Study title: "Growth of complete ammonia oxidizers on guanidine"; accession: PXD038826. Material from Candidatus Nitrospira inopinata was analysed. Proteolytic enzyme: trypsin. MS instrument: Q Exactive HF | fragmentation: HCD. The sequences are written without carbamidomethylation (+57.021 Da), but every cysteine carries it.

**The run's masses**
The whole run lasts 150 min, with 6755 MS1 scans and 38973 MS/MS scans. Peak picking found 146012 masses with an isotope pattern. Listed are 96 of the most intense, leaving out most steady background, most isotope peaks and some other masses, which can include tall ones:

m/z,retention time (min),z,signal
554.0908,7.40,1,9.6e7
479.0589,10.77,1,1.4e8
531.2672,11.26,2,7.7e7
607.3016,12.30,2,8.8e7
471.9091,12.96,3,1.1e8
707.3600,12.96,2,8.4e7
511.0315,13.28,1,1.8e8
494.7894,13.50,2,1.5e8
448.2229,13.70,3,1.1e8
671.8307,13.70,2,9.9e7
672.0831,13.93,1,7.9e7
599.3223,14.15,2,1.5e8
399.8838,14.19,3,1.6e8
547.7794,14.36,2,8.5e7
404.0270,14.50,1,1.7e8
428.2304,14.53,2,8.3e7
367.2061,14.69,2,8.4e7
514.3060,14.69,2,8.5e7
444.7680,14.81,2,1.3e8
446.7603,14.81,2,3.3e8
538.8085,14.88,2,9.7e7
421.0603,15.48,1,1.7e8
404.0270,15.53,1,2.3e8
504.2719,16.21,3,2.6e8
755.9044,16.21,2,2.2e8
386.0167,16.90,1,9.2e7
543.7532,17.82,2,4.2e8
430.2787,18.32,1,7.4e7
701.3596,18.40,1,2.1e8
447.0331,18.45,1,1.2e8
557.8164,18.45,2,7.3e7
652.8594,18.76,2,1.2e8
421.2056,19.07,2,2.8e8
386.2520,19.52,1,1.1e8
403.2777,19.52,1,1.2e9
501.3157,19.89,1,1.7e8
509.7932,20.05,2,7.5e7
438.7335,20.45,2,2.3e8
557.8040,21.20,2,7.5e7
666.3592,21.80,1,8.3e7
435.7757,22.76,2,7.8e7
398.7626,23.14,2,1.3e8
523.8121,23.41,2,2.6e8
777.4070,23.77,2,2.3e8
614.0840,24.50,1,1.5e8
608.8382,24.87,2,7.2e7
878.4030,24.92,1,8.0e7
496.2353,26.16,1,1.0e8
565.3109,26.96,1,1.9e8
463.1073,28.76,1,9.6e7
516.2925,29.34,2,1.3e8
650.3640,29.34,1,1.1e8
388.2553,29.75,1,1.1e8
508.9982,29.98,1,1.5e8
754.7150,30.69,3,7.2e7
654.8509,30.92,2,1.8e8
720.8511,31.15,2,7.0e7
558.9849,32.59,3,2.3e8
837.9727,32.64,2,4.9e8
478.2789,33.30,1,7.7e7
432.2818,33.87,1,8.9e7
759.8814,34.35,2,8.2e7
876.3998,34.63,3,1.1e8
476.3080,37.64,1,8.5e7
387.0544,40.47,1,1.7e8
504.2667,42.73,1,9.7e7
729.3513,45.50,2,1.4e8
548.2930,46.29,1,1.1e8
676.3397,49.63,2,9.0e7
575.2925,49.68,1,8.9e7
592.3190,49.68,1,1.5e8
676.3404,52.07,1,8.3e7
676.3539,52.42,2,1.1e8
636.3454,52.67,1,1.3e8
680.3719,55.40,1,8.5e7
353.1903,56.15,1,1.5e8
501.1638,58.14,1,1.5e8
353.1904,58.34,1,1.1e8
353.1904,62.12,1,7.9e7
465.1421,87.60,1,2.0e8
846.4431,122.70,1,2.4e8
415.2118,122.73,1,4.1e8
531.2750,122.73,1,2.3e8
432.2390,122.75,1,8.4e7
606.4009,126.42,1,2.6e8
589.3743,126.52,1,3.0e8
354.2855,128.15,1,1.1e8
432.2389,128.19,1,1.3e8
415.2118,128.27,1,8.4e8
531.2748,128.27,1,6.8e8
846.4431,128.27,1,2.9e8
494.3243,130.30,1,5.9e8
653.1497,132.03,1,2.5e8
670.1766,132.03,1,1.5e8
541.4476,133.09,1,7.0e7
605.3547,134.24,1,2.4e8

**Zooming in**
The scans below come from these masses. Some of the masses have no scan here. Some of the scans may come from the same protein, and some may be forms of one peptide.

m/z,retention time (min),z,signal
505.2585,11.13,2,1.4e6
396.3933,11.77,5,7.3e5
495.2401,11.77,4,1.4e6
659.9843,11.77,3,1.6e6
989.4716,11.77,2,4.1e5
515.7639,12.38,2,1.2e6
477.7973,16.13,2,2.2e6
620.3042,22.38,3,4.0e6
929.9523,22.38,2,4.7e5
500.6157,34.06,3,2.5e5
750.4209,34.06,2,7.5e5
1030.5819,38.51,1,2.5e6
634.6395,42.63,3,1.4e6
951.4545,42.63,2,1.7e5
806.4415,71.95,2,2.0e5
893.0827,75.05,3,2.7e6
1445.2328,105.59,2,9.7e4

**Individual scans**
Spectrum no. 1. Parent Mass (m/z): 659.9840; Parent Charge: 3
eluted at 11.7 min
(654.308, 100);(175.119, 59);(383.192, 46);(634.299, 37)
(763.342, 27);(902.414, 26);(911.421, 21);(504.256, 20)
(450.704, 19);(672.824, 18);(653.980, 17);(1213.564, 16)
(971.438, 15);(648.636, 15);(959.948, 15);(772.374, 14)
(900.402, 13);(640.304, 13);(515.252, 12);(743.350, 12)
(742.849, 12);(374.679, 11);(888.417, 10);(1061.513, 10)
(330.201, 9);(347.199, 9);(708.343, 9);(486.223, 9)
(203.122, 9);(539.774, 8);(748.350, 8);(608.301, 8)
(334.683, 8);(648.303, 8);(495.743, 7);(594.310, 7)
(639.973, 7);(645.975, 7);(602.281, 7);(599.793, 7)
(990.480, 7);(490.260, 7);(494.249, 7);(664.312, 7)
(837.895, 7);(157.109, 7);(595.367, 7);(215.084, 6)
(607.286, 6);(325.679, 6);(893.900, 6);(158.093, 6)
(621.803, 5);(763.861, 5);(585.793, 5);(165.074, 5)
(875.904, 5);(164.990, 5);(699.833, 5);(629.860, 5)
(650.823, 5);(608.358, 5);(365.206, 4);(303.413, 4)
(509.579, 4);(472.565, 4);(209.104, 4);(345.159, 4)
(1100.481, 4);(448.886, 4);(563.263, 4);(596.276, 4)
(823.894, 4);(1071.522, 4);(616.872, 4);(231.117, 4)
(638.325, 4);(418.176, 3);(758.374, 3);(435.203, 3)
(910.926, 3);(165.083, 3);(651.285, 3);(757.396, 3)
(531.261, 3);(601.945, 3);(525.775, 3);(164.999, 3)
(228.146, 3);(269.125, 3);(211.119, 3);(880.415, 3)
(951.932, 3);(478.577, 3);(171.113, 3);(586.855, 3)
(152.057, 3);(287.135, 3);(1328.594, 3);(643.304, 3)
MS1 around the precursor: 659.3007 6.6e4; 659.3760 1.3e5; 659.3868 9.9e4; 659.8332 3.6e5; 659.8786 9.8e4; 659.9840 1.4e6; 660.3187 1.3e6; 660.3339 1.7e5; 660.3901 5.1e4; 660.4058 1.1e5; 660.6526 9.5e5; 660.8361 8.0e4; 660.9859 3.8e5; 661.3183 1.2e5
Peptide candidates:
- RAHERDLEAHEAQMER (confidence 0.99)
Peak labels:
mz,ion
157.109,y1-18
158.093,y1-17
175.119,y1
209.104,internal AH
211.119,b2-17
228.146,b2
287.135,y2-17
325.679,b5^2
365.206,b3
374.679,b6-17^2
383.192,b6^2
418.176,y3-17
435.203,y3
450.704,y7^2
486.223,y8^2
494.249,b4
495.743,b8-17^2
504.256,b8^2
531.261,b9-17^2
539.774,b9^2
563.263,y4
599.793,b10-17^2
607.286,y10^2
608.301,b10^2
634.299,y5
653.980,precursor-18^3
654.308,precursor-17^3
664.312,b11-17^2
672.824,b11^2
699.833,b12-17^2
708.343,b12^2
742.849,y12^2
743.350,y12^2+i
748.350,b6-17
763.342,y6
763.861,b13-17^2
772.374,b13^2
837.895,b14^2
875.904,y14^2
893.900,b15-17^2
900.402,y7
902.414,b15^2
911.421,y15^2
971.438,y8
990.480,b8-17
1061.513,b9-17
1100.481,y9
1213.564,y10
1328.594,y11

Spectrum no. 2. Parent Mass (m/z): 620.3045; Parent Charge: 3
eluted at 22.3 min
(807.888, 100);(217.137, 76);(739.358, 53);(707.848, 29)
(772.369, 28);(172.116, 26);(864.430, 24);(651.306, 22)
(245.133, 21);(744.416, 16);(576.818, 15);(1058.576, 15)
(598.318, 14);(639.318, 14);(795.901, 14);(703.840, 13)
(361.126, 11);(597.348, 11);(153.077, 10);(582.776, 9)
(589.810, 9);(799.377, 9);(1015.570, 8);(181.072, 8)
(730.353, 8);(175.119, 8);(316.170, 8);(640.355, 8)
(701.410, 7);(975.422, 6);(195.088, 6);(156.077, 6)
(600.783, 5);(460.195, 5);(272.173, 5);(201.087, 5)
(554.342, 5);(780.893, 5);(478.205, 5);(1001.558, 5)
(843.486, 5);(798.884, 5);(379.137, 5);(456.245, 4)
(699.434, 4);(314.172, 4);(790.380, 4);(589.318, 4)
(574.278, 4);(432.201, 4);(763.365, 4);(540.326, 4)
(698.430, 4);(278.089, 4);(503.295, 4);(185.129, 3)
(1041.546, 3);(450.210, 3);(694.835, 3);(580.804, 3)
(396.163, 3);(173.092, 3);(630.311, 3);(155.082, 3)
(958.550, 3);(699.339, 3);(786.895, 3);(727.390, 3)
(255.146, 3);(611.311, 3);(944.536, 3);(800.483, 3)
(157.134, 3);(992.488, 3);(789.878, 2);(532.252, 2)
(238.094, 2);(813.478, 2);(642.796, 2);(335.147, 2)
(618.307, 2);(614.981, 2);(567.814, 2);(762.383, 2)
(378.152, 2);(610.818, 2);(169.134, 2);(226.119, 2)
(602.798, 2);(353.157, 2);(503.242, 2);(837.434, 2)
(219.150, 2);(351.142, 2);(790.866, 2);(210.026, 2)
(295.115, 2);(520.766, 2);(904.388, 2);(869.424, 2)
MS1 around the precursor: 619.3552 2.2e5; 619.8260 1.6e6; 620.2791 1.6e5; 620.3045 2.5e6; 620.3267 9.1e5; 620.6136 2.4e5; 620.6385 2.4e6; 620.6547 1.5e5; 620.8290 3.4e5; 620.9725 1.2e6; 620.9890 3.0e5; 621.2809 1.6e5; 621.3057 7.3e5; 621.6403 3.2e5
Peptide candidates:
- MLAELTCERDQSLRH (confidence 0.99)
Peak labels:
mz,ion
156.077,y1
157.134,internal LA-28
173.092,internal AE-28
185.129,internal LA
201.087,internal AE
217.137,a2
245.133,b2
314.172,internal LAE
316.170,b3
456.245,y7^2
520.766,y8^2
600.783,y9^2
640.355,y5
642.796,y10-17^2
651.306,y10^2
699.339,y11-17^2
707.848,y11^2
763.365,y12-18^2
772.369,y12^2
798.884,y13-18^2
799.377,y13-17^2
807.888,y13^2
864.430,y14^2

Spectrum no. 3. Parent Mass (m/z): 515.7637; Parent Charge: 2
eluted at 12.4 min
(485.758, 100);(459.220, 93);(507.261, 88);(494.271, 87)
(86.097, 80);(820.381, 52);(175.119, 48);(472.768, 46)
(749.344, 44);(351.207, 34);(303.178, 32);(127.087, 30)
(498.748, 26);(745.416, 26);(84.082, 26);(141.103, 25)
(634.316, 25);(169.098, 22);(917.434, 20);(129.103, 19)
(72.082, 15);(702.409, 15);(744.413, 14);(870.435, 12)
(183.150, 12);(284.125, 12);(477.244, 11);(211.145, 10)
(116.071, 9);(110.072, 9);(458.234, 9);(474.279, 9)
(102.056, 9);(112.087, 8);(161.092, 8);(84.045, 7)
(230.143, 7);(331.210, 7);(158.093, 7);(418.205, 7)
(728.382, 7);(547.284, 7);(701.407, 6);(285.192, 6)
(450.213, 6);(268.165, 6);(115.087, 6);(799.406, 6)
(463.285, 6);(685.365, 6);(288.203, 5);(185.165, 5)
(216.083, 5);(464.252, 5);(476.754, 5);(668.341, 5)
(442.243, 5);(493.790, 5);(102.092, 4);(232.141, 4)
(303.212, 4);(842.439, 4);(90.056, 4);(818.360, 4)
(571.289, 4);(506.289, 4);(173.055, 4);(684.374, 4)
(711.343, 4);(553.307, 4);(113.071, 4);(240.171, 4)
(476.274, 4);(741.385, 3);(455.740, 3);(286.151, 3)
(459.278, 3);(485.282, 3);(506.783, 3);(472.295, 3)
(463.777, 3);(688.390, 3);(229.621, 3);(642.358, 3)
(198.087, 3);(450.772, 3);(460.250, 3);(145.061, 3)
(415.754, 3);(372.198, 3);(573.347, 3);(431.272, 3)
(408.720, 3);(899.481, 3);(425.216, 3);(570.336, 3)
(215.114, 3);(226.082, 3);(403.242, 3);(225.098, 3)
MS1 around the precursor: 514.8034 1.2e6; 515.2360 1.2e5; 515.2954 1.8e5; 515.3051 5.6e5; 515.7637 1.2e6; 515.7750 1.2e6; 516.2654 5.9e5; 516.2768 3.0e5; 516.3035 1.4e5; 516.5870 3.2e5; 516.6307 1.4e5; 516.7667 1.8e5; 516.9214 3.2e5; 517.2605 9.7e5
Peptide candidates:
- IPADSSEGVR (confidence 0.99)
Peak labels:
mz,ion
72.082,Imm-V
84.045,Imm-E-18
86.097,Imm-L/I
102.056,Imm-E
112.087,Imm-R-17
158.093,y1-17
175.119,y1
183.150,a2
211.145,b2
284.125,internal PAD
331.210,y3
442.243,y4-18
450.213,y9-18^2
459.220,y9^2
460.250,y4
547.284,y5
634.316,y6
749.344,y7
820.381,y8
917.434,y9

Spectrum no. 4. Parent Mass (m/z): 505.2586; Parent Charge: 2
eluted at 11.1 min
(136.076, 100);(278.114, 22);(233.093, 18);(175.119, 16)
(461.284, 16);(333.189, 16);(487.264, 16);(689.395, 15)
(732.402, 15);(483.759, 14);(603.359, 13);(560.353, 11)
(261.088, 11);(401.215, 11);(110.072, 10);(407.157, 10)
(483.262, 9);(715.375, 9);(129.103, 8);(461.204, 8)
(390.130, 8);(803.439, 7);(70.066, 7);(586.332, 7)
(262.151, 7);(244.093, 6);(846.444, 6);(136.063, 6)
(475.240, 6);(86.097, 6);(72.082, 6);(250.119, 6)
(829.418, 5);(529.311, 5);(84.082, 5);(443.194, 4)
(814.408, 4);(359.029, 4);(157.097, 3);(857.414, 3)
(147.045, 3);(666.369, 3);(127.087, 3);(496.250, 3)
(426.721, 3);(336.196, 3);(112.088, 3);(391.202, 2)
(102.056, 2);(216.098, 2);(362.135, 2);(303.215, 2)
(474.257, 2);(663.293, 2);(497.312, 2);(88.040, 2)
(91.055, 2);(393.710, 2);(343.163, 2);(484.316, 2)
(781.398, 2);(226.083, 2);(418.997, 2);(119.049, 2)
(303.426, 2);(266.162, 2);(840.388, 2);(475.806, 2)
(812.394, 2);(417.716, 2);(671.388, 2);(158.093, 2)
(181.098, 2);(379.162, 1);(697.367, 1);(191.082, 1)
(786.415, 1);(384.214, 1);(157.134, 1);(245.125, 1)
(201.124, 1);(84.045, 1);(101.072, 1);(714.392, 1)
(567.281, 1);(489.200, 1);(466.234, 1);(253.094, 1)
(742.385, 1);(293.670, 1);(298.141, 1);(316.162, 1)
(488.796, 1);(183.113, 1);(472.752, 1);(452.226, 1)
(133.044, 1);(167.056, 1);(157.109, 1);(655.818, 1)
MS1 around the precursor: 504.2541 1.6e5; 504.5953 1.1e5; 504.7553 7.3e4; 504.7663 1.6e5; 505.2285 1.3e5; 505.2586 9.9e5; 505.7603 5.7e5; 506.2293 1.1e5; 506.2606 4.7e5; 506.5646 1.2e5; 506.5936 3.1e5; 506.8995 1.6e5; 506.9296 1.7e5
Peptide candidates:
- YNEVK[Carbamyl]ASR (confidence 0.80)
Peak labels:
mz,ion
72.082,Imm-V
84.045,Imm-E-18
102.056,Imm-E
112.088,Imm-R-17
136.076,Imm-Y
157.109,y1-18
158.093,y1-17
175.119,y1
216.098,internal NE-28
226.083,internal NE-18
244.093,internal NE
245.125,y2-17
250.119,a2
261.088,b2-17
262.151,y2
278.114,b2
293.670,y5-17^2
316.162,y3-17
333.189,y3
343.163,internal NEV
379.162,a3
390.130,b3-17
407.157,b3
487.264,y4-17
489.200,b4-17
496.250,precursor-18^2
586.332,y5-17
603.359,y5
714.392,y6-18
715.375,y6-17
732.402,y6
829.418,y7-17
846.444,y7

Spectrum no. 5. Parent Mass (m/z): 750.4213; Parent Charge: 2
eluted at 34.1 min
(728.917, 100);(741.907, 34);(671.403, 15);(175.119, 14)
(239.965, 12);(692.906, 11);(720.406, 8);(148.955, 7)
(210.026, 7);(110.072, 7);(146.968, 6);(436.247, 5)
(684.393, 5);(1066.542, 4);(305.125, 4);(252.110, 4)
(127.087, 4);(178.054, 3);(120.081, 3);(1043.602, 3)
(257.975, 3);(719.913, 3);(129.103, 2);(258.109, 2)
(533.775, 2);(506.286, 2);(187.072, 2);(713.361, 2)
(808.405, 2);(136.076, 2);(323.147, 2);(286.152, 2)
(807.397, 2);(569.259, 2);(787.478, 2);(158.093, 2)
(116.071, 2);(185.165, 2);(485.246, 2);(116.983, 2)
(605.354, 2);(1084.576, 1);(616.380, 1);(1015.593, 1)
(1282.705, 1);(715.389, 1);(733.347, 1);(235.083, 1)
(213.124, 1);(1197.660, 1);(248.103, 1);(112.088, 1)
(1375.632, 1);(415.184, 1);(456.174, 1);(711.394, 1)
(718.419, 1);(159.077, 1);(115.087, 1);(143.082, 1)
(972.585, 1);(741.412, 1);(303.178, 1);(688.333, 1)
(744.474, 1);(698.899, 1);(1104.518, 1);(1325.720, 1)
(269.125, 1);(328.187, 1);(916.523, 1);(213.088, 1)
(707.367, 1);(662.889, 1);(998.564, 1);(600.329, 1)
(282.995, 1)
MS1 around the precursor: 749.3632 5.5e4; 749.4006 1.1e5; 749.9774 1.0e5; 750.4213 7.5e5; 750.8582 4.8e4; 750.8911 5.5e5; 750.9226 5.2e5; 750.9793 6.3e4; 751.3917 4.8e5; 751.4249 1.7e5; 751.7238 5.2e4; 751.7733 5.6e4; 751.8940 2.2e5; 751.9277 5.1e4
Peptide candidates:
- DAAARVEK[Carbamyl]SLLQR (confidence 0.90)
Peak labels:
mz,ion
112.088,Imm-R-17
158.093,y1-17
159.077,a2
175.119,y1
187.072,b2
258.109,b3
286.152,y2-17
303.178,y2
485.246,b5
616.380,y5
684.393,y12-17^2
692.906,y12^2
713.361,b7
741.412,precursor-18^2
741.907,precursor-17^2
787.478,y6
916.523,y7
998.564,y8-17
1015.593,y8
1084.576,b10
1197.660,b11
1325.720,b12

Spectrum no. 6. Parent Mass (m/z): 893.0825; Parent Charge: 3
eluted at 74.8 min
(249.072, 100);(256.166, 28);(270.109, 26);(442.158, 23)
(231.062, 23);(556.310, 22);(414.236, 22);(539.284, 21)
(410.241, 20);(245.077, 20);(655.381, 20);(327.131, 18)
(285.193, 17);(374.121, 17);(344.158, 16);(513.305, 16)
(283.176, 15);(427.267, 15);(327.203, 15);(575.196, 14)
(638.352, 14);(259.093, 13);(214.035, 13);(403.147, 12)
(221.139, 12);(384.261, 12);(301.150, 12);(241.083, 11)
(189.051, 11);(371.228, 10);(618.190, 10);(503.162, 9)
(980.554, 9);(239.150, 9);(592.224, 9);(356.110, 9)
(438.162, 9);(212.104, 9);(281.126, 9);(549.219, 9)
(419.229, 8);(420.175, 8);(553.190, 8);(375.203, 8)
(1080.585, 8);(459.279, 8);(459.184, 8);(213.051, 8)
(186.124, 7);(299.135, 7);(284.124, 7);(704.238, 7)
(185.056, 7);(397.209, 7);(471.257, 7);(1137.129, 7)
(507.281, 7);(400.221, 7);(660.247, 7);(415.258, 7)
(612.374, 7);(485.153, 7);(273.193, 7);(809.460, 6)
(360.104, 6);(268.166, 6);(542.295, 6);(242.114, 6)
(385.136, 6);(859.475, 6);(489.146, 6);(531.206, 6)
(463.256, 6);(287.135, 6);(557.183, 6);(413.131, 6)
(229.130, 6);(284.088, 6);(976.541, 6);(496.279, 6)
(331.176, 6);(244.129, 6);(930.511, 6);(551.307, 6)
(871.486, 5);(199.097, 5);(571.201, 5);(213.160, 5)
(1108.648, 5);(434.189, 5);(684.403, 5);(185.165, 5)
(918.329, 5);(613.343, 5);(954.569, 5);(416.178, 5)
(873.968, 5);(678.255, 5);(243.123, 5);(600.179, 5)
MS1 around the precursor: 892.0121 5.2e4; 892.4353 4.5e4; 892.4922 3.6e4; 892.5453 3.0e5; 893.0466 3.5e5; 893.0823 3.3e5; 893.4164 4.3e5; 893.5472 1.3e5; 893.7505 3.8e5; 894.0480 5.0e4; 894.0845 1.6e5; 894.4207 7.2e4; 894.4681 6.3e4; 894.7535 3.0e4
Peptide candidates: not identified

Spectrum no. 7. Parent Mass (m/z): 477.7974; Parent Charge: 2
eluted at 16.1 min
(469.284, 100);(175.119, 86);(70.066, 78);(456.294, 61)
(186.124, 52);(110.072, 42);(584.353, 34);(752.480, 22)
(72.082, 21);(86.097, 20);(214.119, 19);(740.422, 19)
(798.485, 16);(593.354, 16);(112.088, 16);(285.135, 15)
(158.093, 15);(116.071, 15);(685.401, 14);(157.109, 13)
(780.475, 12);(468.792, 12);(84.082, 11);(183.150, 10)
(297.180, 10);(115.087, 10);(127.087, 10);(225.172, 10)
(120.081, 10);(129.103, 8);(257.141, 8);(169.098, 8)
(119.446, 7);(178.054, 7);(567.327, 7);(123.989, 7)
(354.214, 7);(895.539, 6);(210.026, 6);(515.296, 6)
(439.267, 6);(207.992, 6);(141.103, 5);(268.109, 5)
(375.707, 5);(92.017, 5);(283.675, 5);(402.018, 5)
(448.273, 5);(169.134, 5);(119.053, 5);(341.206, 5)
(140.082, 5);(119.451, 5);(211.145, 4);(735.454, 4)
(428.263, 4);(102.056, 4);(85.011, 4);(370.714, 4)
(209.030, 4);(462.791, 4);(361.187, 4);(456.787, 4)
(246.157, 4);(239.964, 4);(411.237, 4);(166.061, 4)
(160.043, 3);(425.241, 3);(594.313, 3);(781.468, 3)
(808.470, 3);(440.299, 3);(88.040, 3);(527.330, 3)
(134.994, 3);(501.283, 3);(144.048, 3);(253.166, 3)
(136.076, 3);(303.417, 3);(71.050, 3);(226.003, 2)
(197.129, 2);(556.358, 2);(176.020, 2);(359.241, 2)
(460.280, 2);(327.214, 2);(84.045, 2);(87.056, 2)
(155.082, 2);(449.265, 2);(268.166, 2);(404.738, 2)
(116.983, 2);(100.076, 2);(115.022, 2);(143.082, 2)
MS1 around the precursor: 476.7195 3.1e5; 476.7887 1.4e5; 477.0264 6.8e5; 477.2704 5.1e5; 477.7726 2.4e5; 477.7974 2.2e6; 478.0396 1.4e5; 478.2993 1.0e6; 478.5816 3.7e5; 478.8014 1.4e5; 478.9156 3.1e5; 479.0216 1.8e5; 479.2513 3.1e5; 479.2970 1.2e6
Peptide candidates:
- RLGLSGPVR (confidence 0.99)
Peak labels:
mz,ion
70.066,Imm-P
72.082,Imm-V
86.097,Imm-L/I
112.088,Imm-R-17
127.087,internal GP-28
155.082,internal GP
157.109,y1-18
158.093,y1-17
169.134,internal PV-28
175.119,y1
197.129,internal PV
253.166,b2-17
283.675,b6-18^2
327.214,b3
341.206,b7^2
354.214,y3-17
411.237,y4-17
428.263,y4
440.299,b4
468.792,precursor-18^2
469.284,precursor-17^2
515.296,y5
527.330,b5
556.358,a6
567.327,b6-17
584.353,b6
685.401,y7
752.480,a8
780.475,b8
798.485,y8

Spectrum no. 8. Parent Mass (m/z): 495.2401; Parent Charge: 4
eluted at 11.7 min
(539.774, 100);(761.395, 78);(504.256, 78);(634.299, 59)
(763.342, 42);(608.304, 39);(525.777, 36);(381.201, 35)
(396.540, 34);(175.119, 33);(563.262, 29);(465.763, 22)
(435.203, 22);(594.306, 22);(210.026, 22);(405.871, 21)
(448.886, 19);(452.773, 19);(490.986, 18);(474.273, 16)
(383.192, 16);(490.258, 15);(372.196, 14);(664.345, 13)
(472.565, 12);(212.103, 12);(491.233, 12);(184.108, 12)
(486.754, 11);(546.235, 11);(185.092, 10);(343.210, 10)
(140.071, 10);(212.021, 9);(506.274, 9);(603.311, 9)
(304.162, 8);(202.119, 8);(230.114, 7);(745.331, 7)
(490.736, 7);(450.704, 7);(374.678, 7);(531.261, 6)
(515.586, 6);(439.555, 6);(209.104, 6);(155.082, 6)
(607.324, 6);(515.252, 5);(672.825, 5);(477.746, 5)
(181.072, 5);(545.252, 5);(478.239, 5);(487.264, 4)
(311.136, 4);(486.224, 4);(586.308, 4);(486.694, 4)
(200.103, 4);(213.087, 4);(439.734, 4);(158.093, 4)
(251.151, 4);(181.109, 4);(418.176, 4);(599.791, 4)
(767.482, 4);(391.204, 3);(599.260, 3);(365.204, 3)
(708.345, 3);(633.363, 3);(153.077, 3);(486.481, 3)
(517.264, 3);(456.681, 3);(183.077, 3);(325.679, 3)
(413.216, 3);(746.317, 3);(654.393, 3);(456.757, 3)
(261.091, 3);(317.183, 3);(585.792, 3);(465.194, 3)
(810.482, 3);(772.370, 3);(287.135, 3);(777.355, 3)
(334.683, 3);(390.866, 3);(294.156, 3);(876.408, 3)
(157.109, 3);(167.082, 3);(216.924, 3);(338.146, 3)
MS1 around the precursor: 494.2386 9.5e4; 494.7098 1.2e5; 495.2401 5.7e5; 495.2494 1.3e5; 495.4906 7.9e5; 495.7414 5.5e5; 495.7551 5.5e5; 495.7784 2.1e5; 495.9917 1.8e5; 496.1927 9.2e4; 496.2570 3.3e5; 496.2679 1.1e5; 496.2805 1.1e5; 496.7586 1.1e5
The same neutral mass as scan 1, at another charge and at about the same time. Shared peaks include scan 1's b13^2, y1, y3, y4, y5, y6, y7^2 and y8^2.
Peptide candidates:
- RAHERDLEAHEAQMER (confidence 0.99)
Peak labels:
mz,ion
157.109,y1-18
158.093,y1-17
175.119,y1
181.109,internal AH-28
200.103,internal AQ
209.104,internal AH
261.091,internal ME
287.135,y2-17
304.162,y2
325.679,b5^2
338.146,internal AHE
365.204,b3
374.678,b6-17^2
383.192,b6^2
405.871,b10^3
418.176,y3-17
435.203,y3
439.734,b7^2
448.886,b11^3
450.704,y7^2
472.565,b12^3
486.224,y8^2
490.736,precursor-18^4
490.986,precursor-17^4
491.233,precursor-17^4+i
504.256,b8^2
515.252,b13^3
515.586,b13^3+i
531.261,b9-17^2
539.774,b9^2
545.252,y4-18
546.235,y4-17
563.262,y4
599.791,b10-17^2
608.304,b10^2
634.299,y5
672.825,b11^2
708.345,b12^2
745.331,y6-18
746.317,y6-17
763.342,y6
772.370,b13^2

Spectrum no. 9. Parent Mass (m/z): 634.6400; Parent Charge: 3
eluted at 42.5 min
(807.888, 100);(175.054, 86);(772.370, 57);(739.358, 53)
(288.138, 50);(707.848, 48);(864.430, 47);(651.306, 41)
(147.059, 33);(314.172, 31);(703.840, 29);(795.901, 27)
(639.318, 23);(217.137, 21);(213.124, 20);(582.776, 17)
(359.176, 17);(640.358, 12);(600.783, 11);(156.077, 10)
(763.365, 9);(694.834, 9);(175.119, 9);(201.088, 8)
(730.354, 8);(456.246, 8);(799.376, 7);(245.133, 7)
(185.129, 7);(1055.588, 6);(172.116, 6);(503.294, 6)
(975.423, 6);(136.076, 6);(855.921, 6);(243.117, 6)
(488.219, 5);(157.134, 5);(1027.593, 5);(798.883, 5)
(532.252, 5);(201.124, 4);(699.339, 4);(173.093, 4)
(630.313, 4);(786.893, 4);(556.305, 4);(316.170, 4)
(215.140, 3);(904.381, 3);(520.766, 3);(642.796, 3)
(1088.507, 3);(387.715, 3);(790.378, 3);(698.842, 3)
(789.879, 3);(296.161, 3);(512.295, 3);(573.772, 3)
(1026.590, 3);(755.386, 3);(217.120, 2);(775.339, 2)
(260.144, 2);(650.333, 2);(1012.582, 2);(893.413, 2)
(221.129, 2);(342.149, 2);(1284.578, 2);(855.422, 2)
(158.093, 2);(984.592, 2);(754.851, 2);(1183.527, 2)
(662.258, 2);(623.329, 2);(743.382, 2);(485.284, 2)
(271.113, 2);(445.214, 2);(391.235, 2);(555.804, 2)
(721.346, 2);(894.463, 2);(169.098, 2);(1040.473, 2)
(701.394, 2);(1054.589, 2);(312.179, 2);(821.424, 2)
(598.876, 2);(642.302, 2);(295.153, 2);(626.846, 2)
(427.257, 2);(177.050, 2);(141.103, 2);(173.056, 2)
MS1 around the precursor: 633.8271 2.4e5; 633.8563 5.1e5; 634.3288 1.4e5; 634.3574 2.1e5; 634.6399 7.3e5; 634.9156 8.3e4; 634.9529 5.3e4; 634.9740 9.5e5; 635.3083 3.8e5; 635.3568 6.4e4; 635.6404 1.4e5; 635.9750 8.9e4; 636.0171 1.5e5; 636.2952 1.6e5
Against scan 2, the neutral mass is about 43.01 Da heavier. Shared peaks include scan 2's y7^2, y8^2, y9^2, y10^2, y11^2, y12^2, y13^2 and y14^2. Shifted by that mass: that scan's b2 to 288.138, b3 to 359.176.
Peptide candidates:
- [Carbamyl]-MLAELTCERDQSLRH (confidence 0.90)
Peak labels:
mz,ion
147.059,a1
156.077,y1
157.134,internal LA-28
173.093,internal AE-28
175.054,b1
185.129,internal LA
201.088,internal AE
201.124,internal SL
215.140,internal LT
260.144,a2
288.138,b2
295.153,y2-17
296.161,internal LAE-18
312.179,y2
314.172,internal LAE
359.176,b3
427.257,internal LAEL
456.246,y7^2
485.284,internal QSLR
488.219,b4
512.295,y4
520.766,y8^2
600.783,y9^2
623.329,y5-17
640.358,y5
642.302,y10-18^2
642.796,y10-17^2
651.306,y10^2
698.842,y11-18^2
699.339,y11-17^2
707.848,y11^2
755.386,y6
763.365,y12-18^2
772.370,y12^2
798.883,y13-18^2
799.376,y13-17^2
807.888,y13^2
855.422,y14-18^2
855.921,y14-17^2
864.430,y14^2
894.463,y7-17
1183.527,y9-17
1284.578,y10-17

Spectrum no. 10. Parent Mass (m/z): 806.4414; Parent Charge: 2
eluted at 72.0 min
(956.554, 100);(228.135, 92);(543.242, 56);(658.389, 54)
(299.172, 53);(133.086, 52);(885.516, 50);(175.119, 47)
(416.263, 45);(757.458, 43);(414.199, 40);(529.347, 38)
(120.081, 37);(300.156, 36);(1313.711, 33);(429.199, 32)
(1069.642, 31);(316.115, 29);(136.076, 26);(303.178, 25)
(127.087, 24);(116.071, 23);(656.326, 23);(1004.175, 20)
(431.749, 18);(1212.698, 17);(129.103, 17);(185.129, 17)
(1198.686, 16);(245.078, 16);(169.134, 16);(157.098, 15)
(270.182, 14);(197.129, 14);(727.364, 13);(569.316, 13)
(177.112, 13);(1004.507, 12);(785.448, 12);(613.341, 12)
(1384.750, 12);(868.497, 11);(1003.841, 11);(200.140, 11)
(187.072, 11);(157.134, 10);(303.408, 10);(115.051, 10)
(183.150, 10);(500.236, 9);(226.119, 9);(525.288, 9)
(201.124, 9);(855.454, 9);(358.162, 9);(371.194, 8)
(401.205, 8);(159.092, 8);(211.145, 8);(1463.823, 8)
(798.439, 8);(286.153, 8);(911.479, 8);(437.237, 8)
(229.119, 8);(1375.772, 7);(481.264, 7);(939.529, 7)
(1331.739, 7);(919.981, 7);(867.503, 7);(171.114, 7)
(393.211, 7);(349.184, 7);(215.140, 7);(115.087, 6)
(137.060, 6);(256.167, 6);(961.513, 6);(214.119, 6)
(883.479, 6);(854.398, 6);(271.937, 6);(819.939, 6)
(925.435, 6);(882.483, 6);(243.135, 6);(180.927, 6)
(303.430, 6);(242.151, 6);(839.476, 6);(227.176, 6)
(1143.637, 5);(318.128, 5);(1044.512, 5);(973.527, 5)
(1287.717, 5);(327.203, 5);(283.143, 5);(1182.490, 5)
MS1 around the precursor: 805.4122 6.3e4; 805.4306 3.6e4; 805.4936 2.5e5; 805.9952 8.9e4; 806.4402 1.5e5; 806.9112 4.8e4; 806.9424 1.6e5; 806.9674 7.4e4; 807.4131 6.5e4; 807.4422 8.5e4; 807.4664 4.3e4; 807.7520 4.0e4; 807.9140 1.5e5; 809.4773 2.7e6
Peptide candidates:
- [Carbamyl]-ALADELAQVEILQR (confidence 0.90)
Peak labels:
mz,ion
115.051,b1
157.134,internal LA-28
175.119,y1
185.129,internal LA
187.072,internal AD
200.140,a2
201.124,internal VE-28
215.140,internal EL-28
227.176,internal IL
228.135,b2
229.119,internal VE
242.151,internal LQ
243.135,internal EL
245.078,internal DE
286.153,y2-17
299.172,b3
300.156,internal LAD
303.178,y2
316.115,internal ADE
358.162,internal DEL
414.199,b4
416.263,y3
429.199,internal LADE
529.347,y4
543.242,b5
656.326,b6
658.389,y5
727.364,b7
757.458,y6
867.503,y7-18
868.497,y7-17
885.516,y7
939.529,y8-17
956.554,y8
1069.642,y9
1198.686,y10
1313.711,y11
1384.750,y12

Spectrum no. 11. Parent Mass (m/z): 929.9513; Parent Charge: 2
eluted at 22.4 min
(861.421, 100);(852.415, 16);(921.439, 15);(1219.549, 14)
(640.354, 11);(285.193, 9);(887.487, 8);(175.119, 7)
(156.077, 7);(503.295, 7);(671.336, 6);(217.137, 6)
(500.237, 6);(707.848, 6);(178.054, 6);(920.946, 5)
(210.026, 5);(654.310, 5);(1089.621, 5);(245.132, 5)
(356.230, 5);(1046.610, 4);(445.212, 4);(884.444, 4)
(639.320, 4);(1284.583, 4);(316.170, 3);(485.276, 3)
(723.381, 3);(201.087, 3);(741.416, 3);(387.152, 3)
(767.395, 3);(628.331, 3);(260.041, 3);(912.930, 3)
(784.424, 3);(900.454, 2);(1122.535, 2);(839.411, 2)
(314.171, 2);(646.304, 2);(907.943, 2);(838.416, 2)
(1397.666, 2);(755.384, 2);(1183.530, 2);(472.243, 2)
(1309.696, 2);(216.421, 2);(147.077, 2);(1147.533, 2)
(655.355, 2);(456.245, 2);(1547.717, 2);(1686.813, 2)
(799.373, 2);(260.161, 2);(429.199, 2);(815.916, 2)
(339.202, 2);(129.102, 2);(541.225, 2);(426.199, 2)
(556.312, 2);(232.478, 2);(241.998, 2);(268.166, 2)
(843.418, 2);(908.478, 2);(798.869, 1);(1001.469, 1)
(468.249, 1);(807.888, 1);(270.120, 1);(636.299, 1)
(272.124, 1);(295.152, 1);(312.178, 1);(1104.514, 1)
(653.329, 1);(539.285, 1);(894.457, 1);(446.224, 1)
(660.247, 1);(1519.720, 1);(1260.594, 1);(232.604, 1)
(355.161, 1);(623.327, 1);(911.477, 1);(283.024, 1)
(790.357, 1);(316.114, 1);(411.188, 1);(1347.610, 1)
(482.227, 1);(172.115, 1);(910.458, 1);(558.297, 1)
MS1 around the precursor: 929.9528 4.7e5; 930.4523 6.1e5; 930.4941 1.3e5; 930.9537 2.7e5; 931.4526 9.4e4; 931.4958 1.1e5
The same neutral mass as scan 2, in a different charge state and at about the same time. Recurring here: scan 2's b2, b3, y1, y5, y7^2, y11^2 and y13^2.
Peptide candidates:
- MLAELTCERDQSLRH (confidence 0.99)
Peak labels:
mz,ion
156.077,y1
217.137,a2
245.132,b2
295.152,y2-17
312.178,y2
314.171,internal LAE
316.170,b3
445.212,b4
456.245,y7^2
558.297,b5
623.327,y5-17
640.354,y5
707.848,y11^2
755.384,y6
799.373,y13-17^2
807.888,y13^2
843.418,b14-18^2
852.415,b14^2
894.457,y7-17
911.477,y7
920.946,precursor-18^2
921.439,precursor-17^2
1104.514,b9
1183.530,y9-17
1219.549,b10
1284.583,y10-17
1347.610,b11
1397.666,y11-17
1519.720,a13
1547.717,b13

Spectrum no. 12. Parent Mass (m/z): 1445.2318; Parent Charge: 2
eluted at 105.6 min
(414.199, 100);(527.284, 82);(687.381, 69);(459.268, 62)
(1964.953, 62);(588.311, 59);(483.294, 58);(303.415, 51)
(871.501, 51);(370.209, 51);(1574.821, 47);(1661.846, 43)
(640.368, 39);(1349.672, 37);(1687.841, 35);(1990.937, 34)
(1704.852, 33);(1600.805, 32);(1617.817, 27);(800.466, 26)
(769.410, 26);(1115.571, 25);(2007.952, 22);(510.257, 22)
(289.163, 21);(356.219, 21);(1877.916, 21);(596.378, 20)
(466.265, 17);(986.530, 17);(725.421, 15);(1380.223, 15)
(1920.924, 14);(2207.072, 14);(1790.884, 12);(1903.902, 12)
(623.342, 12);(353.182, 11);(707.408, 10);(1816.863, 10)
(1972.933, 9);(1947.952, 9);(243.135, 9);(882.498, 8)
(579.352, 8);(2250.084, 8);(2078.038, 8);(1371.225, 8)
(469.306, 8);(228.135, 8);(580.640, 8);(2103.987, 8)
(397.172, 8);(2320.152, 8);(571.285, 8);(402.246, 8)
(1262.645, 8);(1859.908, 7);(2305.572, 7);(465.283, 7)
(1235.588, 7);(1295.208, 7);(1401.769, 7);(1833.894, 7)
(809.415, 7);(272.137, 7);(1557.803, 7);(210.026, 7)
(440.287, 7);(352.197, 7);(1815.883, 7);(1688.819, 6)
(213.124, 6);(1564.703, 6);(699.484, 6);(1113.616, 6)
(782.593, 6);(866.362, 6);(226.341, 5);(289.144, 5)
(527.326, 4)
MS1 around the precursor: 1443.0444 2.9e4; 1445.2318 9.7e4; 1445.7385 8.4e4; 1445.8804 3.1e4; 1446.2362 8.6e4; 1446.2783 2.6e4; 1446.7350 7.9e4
Peptide candidates: unknown

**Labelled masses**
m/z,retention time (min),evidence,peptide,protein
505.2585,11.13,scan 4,YNEVK[Carbamyl]ASR (uncertain),"C4-type zinc ribbon domain-containing protein (A0A0S4KP15), if the peptide is right"
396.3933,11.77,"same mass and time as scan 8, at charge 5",RAHERDLEAHEAQMER,C4-type zinc ribbon domain-containing protein (A0A0S4KP15)
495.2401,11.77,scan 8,RAHERDLEAHEAQMER,C4-type zinc ribbon domain-containing protein (A0A0S4KP15)
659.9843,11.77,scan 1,RAHERDLEAHEAQMER,C4-type zinc ribbon domain-containing protein (A0A0S4KP15)
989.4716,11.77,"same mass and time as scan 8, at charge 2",RAHERDLEAHEAQMER,C4-type zinc ribbon domain-containing protein (A0A0S4KP15)
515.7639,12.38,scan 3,IPADSSEGVR,Lipoprotein (A0A0S4KP45)
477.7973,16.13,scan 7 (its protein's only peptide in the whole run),RLGLSGPVR,"Putative O-methyltransferase, family 2 (A0A0S4KV89) (rests on one peptide)"
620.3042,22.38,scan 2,MLAELTCERDQSLRH,Lipoprotein (A0A0S4KP45)
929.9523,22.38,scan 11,MLAELTCERDQSLRH,Lipoprotein (A0A0S4KP45)
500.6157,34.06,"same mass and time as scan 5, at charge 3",DAAARVEK[Carbamyl]SLLQR,C4-type zinc ribbon domain-containing protein (A0A0S4KP15)
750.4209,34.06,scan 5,DAAARVEK[Carbamyl]SLLQR,C4-type zinc ribbon domain-containing protein (A0A0S4KP15)
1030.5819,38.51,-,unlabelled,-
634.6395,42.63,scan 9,[Carbamyl]-MLAELTCERDQSLRH,Lipoprotein (A0A0S4KP45)
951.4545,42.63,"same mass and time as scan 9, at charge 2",[Carbamyl]-MLAELTCERDQSLRH,Lipoprotein (A0A0S4KP45)
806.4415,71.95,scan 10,[Carbamyl]-ALADELAQVEILQR,C4-type zinc ribbon domain-containing protein (A0A0S4KP15)
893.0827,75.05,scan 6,unlabelled,-
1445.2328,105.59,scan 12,unlabelled,-

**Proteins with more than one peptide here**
- Scans 1, 5, 8 and 10: 3 peptides of C4-type zinc ribbon domain-containing protein (NITINOP_0109, A0A0S4KP15, Candidatus Nitrospira). These scans cover residues 43-58 and 134-160 of its 241 residues. Scan 4 may belong here too.
- Scans 2, 3, 9 and 11: 2 peptides of Lipoprotein (NITINOP_0559, A0A0S4KP45, Candidatus Nitrospira). These scans cover residues 66-75 and 130-144 of its 144 residues.